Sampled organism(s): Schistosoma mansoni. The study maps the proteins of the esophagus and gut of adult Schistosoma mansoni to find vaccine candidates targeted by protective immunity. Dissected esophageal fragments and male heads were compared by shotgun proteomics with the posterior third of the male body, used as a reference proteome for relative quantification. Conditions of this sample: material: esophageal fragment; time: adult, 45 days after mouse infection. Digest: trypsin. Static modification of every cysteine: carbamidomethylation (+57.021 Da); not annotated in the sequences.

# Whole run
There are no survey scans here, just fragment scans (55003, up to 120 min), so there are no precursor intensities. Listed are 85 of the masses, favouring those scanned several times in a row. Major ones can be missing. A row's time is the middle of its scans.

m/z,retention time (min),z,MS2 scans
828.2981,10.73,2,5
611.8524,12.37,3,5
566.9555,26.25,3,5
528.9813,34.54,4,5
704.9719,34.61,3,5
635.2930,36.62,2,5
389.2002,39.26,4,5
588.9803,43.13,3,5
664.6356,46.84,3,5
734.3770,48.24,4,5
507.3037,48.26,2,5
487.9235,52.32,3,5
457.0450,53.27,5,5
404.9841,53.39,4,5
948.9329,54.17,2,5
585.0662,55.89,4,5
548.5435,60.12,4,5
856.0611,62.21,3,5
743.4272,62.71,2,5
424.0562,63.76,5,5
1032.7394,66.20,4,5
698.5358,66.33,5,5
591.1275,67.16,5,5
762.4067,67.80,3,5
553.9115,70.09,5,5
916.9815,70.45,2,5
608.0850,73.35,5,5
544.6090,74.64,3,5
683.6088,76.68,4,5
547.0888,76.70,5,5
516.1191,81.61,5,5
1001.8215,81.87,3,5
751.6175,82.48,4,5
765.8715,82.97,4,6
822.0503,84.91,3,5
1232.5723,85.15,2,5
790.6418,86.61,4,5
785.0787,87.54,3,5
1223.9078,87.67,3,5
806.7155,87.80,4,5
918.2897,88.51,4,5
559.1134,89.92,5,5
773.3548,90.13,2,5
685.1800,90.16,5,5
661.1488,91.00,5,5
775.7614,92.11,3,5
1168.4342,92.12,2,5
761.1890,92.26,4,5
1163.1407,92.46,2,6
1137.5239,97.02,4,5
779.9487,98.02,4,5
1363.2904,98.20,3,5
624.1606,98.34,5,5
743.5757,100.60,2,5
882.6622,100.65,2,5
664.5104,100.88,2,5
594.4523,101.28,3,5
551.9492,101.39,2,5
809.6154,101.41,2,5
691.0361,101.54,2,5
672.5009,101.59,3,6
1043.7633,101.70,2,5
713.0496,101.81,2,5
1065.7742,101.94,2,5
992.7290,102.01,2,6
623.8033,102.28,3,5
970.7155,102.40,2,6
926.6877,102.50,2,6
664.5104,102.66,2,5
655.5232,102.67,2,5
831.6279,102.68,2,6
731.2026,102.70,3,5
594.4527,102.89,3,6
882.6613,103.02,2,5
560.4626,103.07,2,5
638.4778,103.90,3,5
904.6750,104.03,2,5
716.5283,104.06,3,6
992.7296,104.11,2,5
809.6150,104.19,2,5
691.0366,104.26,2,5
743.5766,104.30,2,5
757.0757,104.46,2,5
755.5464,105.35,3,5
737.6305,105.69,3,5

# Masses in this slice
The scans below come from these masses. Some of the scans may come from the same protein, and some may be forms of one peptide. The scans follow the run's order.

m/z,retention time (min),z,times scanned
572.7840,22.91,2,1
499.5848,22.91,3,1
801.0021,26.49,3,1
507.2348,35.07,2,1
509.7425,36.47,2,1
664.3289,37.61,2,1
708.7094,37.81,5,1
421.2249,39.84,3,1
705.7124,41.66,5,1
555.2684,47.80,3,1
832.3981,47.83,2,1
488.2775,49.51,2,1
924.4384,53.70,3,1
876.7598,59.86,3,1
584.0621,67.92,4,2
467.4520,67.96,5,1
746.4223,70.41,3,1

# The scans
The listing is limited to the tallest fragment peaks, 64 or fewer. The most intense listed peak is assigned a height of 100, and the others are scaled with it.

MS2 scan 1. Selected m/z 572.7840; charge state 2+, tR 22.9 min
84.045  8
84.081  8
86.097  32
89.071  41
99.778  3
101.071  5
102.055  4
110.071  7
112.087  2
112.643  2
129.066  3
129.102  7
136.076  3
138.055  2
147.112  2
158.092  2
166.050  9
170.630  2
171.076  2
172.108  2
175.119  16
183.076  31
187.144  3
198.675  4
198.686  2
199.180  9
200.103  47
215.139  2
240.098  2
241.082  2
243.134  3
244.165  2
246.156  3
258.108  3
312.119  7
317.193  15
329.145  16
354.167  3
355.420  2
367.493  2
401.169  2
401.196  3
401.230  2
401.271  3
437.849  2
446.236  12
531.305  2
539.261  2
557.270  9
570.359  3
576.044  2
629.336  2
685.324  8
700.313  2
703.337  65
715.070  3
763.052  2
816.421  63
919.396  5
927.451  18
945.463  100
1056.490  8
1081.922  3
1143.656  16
Fragment assignments:
84.045  immonium E-H2O
86.097  immonium L/I
101.071  immonium Q
102.055  immonium E
112.087  immonium R-NH3
158.092  y1-NH3+
172.108  a2+
175.119  y1+
183.076  b2-NH3+
200.103  b2+
215.139  internal EL-CO
240.098  internal QE-H2O
243.134  internal EL
246.156  y2+
258.108  internal QE
312.119  b3-NH3+
317.193  y3+
329.145  b3+
446.236  y4+
557.270  y5-NH3+
685.324  y6-H2O+
703.337  y6+
816.421  y7+
927.451  y8-H2O+
945.463  y8+
1056.490  y9-NH3+
Suggested sequence: AQELEQEAAR
Reliability: 0.99
Source protein: Septin-7.2 (G4VAK1)

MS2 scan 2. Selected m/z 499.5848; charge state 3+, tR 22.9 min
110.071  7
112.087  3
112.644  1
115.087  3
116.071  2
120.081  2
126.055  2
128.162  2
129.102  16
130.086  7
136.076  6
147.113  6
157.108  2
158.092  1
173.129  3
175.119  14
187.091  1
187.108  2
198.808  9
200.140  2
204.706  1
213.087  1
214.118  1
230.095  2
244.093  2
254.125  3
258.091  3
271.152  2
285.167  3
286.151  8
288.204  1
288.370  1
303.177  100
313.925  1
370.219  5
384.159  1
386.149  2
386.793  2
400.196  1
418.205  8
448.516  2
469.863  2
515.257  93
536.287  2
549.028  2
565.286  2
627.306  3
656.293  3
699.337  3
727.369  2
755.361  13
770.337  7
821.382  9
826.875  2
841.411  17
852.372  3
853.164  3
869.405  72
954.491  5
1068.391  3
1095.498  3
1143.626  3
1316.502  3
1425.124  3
Fragment assignments:
112.087  immonium R-NH3
157.108  y1-H2O+
158.092  y1-NH3+
175.119  y1+
213.087  internal PD
214.118  b2+
230.095  internal PC-CO
244.093  internal DQ
258.091  internal PC
271.152  internal NR
285.167  y2-H2O+
286.151  y2-NH3+
303.177  y2+
370.219  b3+
386.149  internal PCQ
400.196  y3-H2O+
418.205  y3+
515.257  y4+
627.306  b5+
699.337  y11++
727.369  a6+
755.361  b6+
841.411  a7+
852.372  b7-NH3+
869.405  b7+
Suggested sequence: VNRPCQNIPDQR
Reliability: 0.99
Source protein: Septin-7.2 (G4VAK1)

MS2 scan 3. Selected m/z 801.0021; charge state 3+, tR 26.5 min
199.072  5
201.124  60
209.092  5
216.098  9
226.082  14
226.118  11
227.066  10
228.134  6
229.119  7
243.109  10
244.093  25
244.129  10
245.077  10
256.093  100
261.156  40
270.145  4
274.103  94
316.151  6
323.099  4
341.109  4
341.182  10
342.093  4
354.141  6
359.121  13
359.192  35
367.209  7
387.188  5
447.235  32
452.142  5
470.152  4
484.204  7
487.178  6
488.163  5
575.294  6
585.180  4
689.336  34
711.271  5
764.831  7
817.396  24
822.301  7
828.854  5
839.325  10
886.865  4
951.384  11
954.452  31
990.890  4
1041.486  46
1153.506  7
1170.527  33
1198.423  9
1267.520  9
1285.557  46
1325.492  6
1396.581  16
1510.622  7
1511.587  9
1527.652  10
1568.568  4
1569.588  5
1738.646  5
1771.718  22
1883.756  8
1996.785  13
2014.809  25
Fragment assignments:
201.124  internal DI-CO
216.098  internal NE-CO
226.082  internal NE-H2O
227.066  internal ED-H2O
228.134  internal IN
229.119  internal DI
243.109  internal NQ
244.093  internal NE
244.129  y2-NH3+
245.077  internal ED
256.093  b3-H2O+
261.156  y2+
274.103  b3+
316.151  internal SDI
341.109  internal NED-H2O
354.141  internal ESH
359.121  internal NED
359.192  a4+
387.188  b4+
447.235  y3+
484.204  b5-NH3+
487.178  internal DENQ
488.163  internal NEDE
575.294  y4+
689.336  y5+
817.396  y6+
828.854  y13++
954.452  y7+
1041.486  y8+
1153.506  y9-NH3+
1170.527  y9+
1285.557  y10+
1396.581  y11-NH3+
1510.622  y12-NH3+
1527.652  y12+
1771.718  y14+
1883.756  y15-NH3+
1996.785  y16-H2O+
2014.809  y16+
Suggested sequence: ASDINEDENQDESHQNQWNK
Reliability: 0.99
Source protein: Erythrocyte membrane protein, putative (A0A5K4F7L8)

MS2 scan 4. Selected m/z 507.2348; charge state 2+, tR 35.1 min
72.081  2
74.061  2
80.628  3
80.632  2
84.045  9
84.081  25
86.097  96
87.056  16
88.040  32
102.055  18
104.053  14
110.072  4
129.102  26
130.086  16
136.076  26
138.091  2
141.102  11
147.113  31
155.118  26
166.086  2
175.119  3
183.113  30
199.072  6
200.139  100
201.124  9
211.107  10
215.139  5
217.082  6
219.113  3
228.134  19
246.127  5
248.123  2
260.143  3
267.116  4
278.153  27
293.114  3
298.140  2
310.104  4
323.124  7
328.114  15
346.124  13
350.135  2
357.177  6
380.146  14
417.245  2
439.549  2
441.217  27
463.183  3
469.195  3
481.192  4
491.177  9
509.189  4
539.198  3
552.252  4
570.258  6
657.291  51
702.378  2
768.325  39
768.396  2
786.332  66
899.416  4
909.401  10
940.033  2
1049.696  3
Fragment assignments:
84.045  immonium E-H2O
84.081  immonium K-NH3
86.097  immonium L/I
87.056  a1+
102.055  immonium E
104.053  immonium M
129.102  y1-H2O+
130.086  y1-NH3+
136.076  immonium Y
147.113  y1+
199.072  internal ES-H2O
200.139  a2+
211.107  b2-NH3+
217.082  internal ES
228.134  b2+
260.143  y2-H2O+
278.153  y2+
293.114  internal EY
328.114  internal ESE-H2O
346.124  internal ESE
357.177  b3+
380.146  internal SEY
441.217  y3+
509.189  internal ESEY
552.252  y4-H2O+
570.258  y4+
657.291  y5+
768.325  y6-H2O+
786.332  y6+
899.416  y7+
Suggested sequence: NLESEYMK
Reliability: 0.99
Source protein: Erythrocyte membrane protein, putative (A0A5K4F7L8)

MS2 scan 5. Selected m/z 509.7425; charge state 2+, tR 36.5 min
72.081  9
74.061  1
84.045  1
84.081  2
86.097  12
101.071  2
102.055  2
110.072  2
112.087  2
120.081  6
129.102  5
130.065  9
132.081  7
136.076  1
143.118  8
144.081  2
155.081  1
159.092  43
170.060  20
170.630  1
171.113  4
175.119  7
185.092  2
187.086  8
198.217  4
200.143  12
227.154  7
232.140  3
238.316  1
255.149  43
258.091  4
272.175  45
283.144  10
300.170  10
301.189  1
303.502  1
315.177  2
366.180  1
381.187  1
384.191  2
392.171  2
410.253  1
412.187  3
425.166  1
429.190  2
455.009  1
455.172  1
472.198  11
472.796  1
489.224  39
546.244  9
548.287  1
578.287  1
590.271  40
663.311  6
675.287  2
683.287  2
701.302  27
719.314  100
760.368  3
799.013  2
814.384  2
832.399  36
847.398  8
Fragment assignments:
74.061  immonium T
84.045  immonium E-H2O
86.097  immonium L/I
102.055  immonium E
112.087  immonium R-NH3
159.092  immonium W
175.119  y1+
232.140  y2+
258.091  internal PC
272.175  a2+
300.170  b2+
392.171  y3+
472.198  y4-NH3+
489.224  y4+
590.271  y5+
701.302  y6-H2O+
719.314  y6+
814.384  y7-H2O+
832.399  y7+
Suggested sequence: WLETPCGR
Reliability: 0.99
Source protein: Erythrocyte membrane protein, putative (A0A5K4F7L8)

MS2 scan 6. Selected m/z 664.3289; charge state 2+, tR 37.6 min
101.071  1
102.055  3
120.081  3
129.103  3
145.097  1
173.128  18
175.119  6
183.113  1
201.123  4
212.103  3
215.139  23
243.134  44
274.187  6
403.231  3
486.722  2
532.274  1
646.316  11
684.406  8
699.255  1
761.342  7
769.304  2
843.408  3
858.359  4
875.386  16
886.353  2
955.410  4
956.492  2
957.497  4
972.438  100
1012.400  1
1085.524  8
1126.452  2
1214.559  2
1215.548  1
Fragment assignments:
102.055  immonium E
175.119  y1+
212.103  internal PN
215.139  a2+
243.134  b2+
274.187  y2+
403.231  y3+
486.722  y8++
532.274  y4+
646.316  y5+
699.255  internal PNDNEE
761.342  y6+
858.359  y7-NH3+
875.386  y7+
955.410  y8-NH3+
972.438  y8+
1085.524  y9+
1214.559  y10+
Suggested sequence: IEIPNDNEEVR
Reliability: 0.99
Source protein: Smp_200800 (G4V9Y2)

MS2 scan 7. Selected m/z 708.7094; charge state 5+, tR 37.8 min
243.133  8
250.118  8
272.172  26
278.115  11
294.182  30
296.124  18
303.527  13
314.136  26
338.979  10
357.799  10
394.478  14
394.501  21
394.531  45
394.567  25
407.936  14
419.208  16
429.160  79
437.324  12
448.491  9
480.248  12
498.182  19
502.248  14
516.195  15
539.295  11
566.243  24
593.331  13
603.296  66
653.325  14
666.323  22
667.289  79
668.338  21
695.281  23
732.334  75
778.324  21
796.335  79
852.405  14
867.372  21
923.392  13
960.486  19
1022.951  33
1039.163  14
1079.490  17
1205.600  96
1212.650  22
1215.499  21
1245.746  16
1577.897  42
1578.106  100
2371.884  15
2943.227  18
Fragment assignments:
272.172  y2+
296.124  internal PTD-H2O
314.136  internal PTD
419.208  y3+
429.160  internal PTDD
502.248  y4-CH4SO+
516.195  internal PTDDS
566.243  y4+
603.296  y5-CH4SO+
667.289  y5+
695.281  b6-H2O+
732.334  y6-CH4SO+
778.324  y6-H2O+
796.335  y6+
867.372  y7+
1022.951  b17++
1079.490  b18++
Suggested sequence: FSNYSNSVHQQHHVYSEIPTDDSAETM[Oxidation]M[Oxidation]PR
Reliability: 0.90
Source protein: Erythrocyte membrane protein, putative (A0A5K4F7L8)

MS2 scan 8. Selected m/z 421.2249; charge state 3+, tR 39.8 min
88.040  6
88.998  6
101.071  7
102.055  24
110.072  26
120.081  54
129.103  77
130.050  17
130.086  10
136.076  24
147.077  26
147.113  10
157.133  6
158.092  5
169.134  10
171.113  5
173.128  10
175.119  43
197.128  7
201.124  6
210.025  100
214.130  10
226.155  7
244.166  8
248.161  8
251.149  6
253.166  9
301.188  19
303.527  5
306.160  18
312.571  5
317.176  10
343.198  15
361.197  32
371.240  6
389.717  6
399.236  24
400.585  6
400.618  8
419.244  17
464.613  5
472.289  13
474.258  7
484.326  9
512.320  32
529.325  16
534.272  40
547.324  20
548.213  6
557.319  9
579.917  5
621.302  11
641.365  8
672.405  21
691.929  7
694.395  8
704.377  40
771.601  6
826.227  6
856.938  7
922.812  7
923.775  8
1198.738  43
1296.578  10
Fragment assignments:
88.040  immonium D
102.055  immonium E
158.092  y1-NH3+
175.119  y1+
253.166  b2-NH3+
306.160  y2+
371.240  a3+
399.236  b3+
419.244  y3+
484.326  a4+
512.320  b4+
534.272  y4+
621.302  y5+
641.365  b5+
Suggested sequence: LRELESDLMR
Reliability: 0.99
Source protein: Septin-7.2 (G4VAK1)

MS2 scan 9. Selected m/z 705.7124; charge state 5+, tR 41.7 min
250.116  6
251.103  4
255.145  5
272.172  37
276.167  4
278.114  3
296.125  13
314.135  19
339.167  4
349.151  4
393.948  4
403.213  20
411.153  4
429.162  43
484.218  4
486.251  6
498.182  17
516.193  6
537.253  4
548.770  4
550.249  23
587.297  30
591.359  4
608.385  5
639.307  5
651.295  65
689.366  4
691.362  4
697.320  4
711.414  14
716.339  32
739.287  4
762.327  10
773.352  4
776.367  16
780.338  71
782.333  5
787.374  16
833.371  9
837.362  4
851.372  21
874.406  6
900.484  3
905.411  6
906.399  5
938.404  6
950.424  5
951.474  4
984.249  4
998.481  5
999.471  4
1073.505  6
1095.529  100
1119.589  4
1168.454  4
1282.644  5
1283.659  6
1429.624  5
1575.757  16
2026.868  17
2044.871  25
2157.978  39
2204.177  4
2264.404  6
Fragment assignments:
251.103  internal YS
255.145  y2-NH3+
272.172  y2+
278.114  internal NY
296.125  internal PTD-H2O
314.135  internal PTD
349.151  b3+
403.213  y3+
429.162  internal PTDD
486.251  y4-CH4SO+
516.193  internal PTDDS
537.253  internal HHVY
550.249  y4+
587.297  y5-CH4SO+
651.295  y5+
716.339  y6-CH4SO+
762.327  y6-H2O+
780.338  y6+
787.374  y7-CH4SO+
833.371  b14++
851.372  y7+
874.406  y8-CH4SO+
906.399  b15-NH3++
938.404  y8+
1168.454  y10+
1429.624  b12+
2026.868  b17-H2O+
2044.871  b17+
2157.978  b18+
Suggested sequence: FSNYSNSVHQQHHVYSEIPTDDSAETM[Oxidation]MPR isolated at M+1
Reliability: 0.85
Source protein: Erythrocyte membrane protein, putative (A0A5K4F7L8)

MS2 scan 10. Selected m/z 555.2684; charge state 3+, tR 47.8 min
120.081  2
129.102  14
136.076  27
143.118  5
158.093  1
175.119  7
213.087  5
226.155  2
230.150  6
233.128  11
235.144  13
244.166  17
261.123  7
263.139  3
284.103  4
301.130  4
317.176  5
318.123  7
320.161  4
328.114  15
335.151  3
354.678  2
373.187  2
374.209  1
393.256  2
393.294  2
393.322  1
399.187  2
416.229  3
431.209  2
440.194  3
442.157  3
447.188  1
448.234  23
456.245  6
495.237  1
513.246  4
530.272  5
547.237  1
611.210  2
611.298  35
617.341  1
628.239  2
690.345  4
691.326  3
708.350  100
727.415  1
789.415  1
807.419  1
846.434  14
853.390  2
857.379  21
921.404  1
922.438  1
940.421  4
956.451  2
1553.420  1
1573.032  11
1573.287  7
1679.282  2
Fragment assignments:
136.076  immonium Y
158.093  y1-NH3+
175.119  y1+
213.087  internal PD
230.150  b2+
233.128  internal PY-CO
261.123  internal PY
301.130  internal WN
318.123  y2-NH3+
328.114  internal PDD
335.151  y2+
354.678  y5++
374.209  internal PYL
416.229  b3+
431.209  y3-NH3+
442.157  internal NPDD
448.234  y3+
513.246  b4-NH3+
530.272  b4+
611.298  y4+
691.326  y5-NH3+
708.350  y5+
807.419  y6+
857.379  b7+
922.438  y7+
956.451  b8+
Suggested sequence: TKWNPDDVPYLCR
Reliability: 0.98
Source protein: Erythrocyte membrane protein, putative (A0A5K4F7L8)
Probably co-isolated: VYGVSFPDPK, 2+, precursor 554.79. Ions: y2+ 244.166, b2+ 263.139, b3+ 320.161, y4+ 456.245, y6+ 690.345, y7+ 789.415, y8+ 846.434

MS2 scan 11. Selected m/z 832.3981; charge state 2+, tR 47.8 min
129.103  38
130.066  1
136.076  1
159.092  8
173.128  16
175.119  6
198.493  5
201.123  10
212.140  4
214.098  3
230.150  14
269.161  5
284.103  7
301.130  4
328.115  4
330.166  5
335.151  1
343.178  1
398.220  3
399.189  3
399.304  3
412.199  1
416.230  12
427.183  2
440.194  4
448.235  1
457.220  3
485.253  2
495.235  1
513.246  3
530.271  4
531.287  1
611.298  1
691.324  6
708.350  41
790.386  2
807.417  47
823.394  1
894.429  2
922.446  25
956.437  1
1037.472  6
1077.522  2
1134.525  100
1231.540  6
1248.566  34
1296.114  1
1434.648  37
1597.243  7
Same neutral mass as scan 10, in a different charge state and at about the same time. Shared peaks include scan 10's b4+, y1+, y2+, y3+, y4+, y5+, y6+ and y7+.
Fragment assignments:
136.076  immonium Y
159.092  immonium W
175.119  y1+
212.140  b2-H2O+
230.150  b2+
301.130  internal WN
328.115  internal PDD
335.151  y2+
398.220  b3-H2O+
416.230  b3+
427.183  internal PDDV
448.235  y3+
513.246  b4-NH3+
530.271  b4+
611.298  y4+
691.324  y5-NH3+
708.350  y5+
790.386  y6-NH3+
807.417  y6+
823.394  p-H2O++
922.446  y7+
1037.472  y8+
1134.525  y9+
1231.540  y10-NH3+
1248.566  y10+
1434.648  y11+
Suggested sequence: TKWNPDDVPYLCR
Reliability: 0.99
Source protein: Erythrocyte membrane protein, putative (A0A5K4F7L8)

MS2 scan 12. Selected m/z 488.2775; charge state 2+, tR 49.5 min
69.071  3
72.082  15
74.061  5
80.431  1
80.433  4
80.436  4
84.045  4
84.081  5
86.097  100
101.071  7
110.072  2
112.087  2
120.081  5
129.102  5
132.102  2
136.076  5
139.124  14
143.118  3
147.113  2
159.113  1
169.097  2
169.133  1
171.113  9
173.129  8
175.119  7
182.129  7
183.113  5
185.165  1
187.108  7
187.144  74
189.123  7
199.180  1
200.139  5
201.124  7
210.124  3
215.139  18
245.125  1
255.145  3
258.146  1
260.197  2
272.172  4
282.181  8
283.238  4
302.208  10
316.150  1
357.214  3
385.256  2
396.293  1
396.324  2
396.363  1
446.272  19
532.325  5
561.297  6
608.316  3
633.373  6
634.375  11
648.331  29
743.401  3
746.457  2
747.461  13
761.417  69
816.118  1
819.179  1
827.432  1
Fragment assignments:
74.061  a1+
86.097  immonium L/I
112.087  immonium R-NH3
173.129  internal LS-CO
175.119  y1+
183.113  internal LS-H2O
187.144  a2+
201.124  internal LS
215.139  b2+
245.125  y2-NH3+
316.150  internal LSD
446.272  y4+
561.297  y5+
648.331  y6+
743.401  y7-H2O+
761.417  y7+
Suggested sequence: TILSDLASR
Reliability: 0.99
Source protein: Septin-7.2 (G4VAK1)

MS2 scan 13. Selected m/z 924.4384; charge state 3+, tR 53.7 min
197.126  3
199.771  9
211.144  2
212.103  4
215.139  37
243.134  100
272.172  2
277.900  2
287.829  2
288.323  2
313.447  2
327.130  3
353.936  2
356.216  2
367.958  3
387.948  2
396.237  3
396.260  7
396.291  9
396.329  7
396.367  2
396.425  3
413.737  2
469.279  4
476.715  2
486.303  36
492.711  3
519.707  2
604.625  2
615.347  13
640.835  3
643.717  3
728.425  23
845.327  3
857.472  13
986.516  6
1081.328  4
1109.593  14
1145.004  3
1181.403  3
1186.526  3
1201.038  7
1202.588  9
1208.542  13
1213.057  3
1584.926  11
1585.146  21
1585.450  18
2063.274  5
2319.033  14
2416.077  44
Relative to scan 6, the neutral mass is about 1443.65 Da heavier. Recurring here: scan 6's b2+. Moved by the same mass, divided by the ion's charge: scan 6's y7+ to 2319.033 (y19+ here), y8+ to 2416.077 (y20+ here), y8++ to 1208.542 (y20++ here).
Fragment assignments:
211.144  internal IP
212.103  internal PN
215.139  a2+
243.134  b2+
327.130  internal PND
356.216  b3+
469.279  y4-NH3+
486.303  y4+
615.347  y5+
728.425  y6+
857.472  y7+
986.516  y8+
1202.588  y10+
1208.542  y20++
2319.033  y19+
2416.077  y20+
Suggested sequence: IEIPNDNEEVRMESEEEIEPTLR
Reliability: 0.90
Source protein: Smp_200800 (G4V9Y2)

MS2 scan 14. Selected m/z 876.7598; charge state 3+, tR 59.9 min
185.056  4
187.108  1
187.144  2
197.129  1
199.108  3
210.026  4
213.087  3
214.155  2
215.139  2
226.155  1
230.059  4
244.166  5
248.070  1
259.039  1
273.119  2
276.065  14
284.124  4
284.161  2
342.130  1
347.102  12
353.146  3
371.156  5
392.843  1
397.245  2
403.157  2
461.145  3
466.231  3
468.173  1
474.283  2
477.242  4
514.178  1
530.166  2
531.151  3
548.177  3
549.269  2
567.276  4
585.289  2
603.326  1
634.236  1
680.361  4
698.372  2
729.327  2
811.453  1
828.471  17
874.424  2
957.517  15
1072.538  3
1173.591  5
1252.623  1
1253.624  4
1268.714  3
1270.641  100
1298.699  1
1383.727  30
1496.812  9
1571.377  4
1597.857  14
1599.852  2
Fragment assignments:
187.144  internal IT-CO
197.129  internal IT-H2O
199.108  internal PT
213.087  internal PD
215.139  internal IT
226.155  internal PK
248.070  a2+
273.119  internal ANS
276.065  b2+
284.124  internal PDA
342.130  internal DEP
347.102  b3+
371.156  internal SPDA
461.145  b4+
474.283  y3+
530.166  b5-H2O+
531.151  b5-NH3+
548.177  b5+
585.289  internal PDASIT
603.326  y4+
811.453  y6-NH3+
828.471  y6+
957.517  y7+
1072.538  y8+
1173.591  y9+
1252.623  y10-H2O+
1253.624  y10-NH3+
1270.641  y10+
1383.727  y11+
1496.812  y12+
1597.857  y13+
Suggested sequence: CDANSPDASITILPTDEPKEWIR
Reliability: 0.99
Source protein: Erythrocyte membrane protein, putative (A0A5K4F7L8)

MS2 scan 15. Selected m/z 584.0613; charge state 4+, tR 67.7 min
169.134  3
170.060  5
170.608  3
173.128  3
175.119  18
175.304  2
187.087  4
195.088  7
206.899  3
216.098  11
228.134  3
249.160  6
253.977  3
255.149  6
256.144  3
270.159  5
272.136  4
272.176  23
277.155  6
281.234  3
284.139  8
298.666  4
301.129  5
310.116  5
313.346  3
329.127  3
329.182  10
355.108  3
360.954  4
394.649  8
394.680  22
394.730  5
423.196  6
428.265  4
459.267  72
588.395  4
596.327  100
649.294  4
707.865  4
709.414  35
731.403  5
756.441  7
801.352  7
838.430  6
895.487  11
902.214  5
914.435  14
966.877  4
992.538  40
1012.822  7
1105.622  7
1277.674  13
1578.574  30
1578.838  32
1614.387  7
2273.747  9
Fragment assignments:
175.119  y1+
195.088  internal HG
216.098  internal SQ
228.134  internal LN
249.160  internal LY-CO
256.144  internal PW-CO
272.136  y2-NH3+
277.155  internal LY
284.139  internal PW
298.666  y5++
301.129  internal YH
310.116  internal HGD
329.182  internal ISQ
423.196  internal HGDL
428.265  b3+
459.267  y4+
596.327  y5+
707.865  y12++
709.414  y6+
756.441  b6+
895.487  y7+
992.538  y8+
1105.622  y9+
1277.674  y11+
Suggested sequence: KWISQLYHGDLPWIHGLNR
Reliability: 0.99
Source protein: Smp_200800 (G4V9Y2)

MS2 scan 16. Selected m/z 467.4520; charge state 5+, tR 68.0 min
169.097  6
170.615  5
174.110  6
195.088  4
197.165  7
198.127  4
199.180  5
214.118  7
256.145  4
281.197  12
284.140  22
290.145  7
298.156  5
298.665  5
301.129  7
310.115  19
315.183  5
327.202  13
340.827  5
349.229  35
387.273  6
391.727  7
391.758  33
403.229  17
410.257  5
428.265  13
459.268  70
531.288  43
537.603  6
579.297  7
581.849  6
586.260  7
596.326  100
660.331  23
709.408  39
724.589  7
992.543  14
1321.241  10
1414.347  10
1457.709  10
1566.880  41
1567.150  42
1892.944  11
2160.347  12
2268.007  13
Same neutral mass as scan 15, at another charge and at about the same time. The peaks in common include scan 15's b3+, y4+, y5+, y5++, y6+ and y8+.
Fragment assignments:
298.156  b2-NH3+
298.665  y5++
310.115  internal HGD
315.183  b2+
410.257  b3-H2O+
428.265  b3+
459.268  y4+
579.297  y5-NH3+
596.326  y5+
709.408  y6+
992.543  y8+
Suggested sequence: KWISQLYHGDLPWIHGLNR
Reliability: 0.90
Source protein: Smp_200800 (G4V9Y2)
Probably co-isolated: VNIIMVAEGAIDR, 3+, precursor 467.59. Ions: b2+ 214.118, y2+ 290.145, b3+ 327.202, y3+ 403.229, y5+ 531.288, y6+ 660.331

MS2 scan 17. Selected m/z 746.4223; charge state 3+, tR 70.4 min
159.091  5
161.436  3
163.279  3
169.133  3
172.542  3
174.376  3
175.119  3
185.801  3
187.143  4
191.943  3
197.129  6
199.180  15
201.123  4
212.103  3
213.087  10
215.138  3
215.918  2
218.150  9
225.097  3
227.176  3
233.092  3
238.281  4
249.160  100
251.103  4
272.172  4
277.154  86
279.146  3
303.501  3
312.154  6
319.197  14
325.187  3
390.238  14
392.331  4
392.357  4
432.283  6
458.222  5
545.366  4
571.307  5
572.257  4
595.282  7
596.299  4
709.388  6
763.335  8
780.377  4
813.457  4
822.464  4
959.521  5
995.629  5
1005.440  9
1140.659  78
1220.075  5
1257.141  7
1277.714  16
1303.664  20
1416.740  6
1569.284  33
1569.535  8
Fragment assignments:
187.143  internal IT-CO
197.129  internal IT-H2O
199.180  internal IL-CO
201.123  y2-NH3+
212.103  internal PN
215.138  internal IT
218.150  y2+
227.176  internal IL
249.160  a2+
277.154  b2+
319.197  y3+
325.187  internal PNI
390.238  b3+
432.283  y4+
545.366  y5+
1140.659  y11+
1277.714  y12+
Suggested sequence: LYILSGEALHPNIAEALITAK
Reliability: 0.90
Source protein: Erythrocyte membrane protein, putative (A0A5K4F7L8)

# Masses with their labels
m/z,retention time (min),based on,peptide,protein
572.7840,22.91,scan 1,AQELEQEAAR,Septin-7.2 (G4VAK1)
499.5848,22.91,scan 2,VNRPCQNIPDQR,Septin-7.2 (G4VAK1)
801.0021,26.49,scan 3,ASDINEDENQDESHQNQWNK,"Erythrocyte membrane protein, putative (A0A5K4F7L8)"
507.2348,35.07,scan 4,NLESEYMK,"Erythrocyte membrane protein, putative (A0A5K4F7L8)"
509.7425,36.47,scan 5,WLETPCGR,"Erythrocyte membrane protein, putative (A0A5K4F7L8)"
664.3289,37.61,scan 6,IEIPNDNEEVR,Smp_200800 (G4V9Y2)
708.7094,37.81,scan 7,FSNYSNSVHQQHHVYSEIPTDDSAETM[Oxidation]M[Oxidation]PR,"Erythrocyte membrane protein, putative (A0A5K4F7L8)"
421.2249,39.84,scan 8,LRELESDLMR,Septin-7.2 (G4VAK1)
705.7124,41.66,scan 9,FSNYSNSVHQQHHVYSEIPTDDSAETM[Oxidation]MPR isolated at M+1,"Erythrocyte membrane protein, putative (A0A5K4F7L8)"
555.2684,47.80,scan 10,TKWNPDDVPYLCR,"Erythrocyte membrane protein, putative (A0A5K4F7L8)"
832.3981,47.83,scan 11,TKWNPDDVPYLCR,"Erythrocyte membrane protein, putative (A0A5K4F7L8)"
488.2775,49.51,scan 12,TILSDLASR,Septin-7.2 (G4VAK1)
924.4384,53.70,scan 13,IEIPNDNEEVRMESEEEIEPTLR,Smp_200800 (G4V9Y2)
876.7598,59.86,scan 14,CDANSPDASITILPTDEPKEWIR,"Erythrocyte membrane protein, putative (A0A5K4F7L8)"
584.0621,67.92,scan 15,KWISQLYHGDLPWIHGLNR,Smp_200800 (G4V9Y2)
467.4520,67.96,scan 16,KWISQLYHGDLPWIHGLNR,Smp_200800 (G4V9Y2)
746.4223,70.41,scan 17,LYILSGEALHPNIAEALITAK,"Erythrocyte membrane protein, putative (A0A5K4F7L8)"

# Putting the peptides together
- Scans 1, 2, 8 and 12: 4 peptides of Septin-7.2 (G4VAK1). These scans cover residues 185-196, 249-257, 414-423 and 434-443 of its 498 residues.
- Scans 3, 4, 5, 7, 9, 10, 11, 14 and 17: 7 peptides of Erythrocyte membrane protein, putative (A0A5K4F7L8). These scans cover residues 1795-1824, 1922-1941, 1964-1971 and 2158-2222 of its 2266 residues.
- Scans 6, 13, 15 and 16: 3 peptides of Smp_200800 (G4V9Y2). These scans cover residues 33-55 and 59-77 of its 102 residues.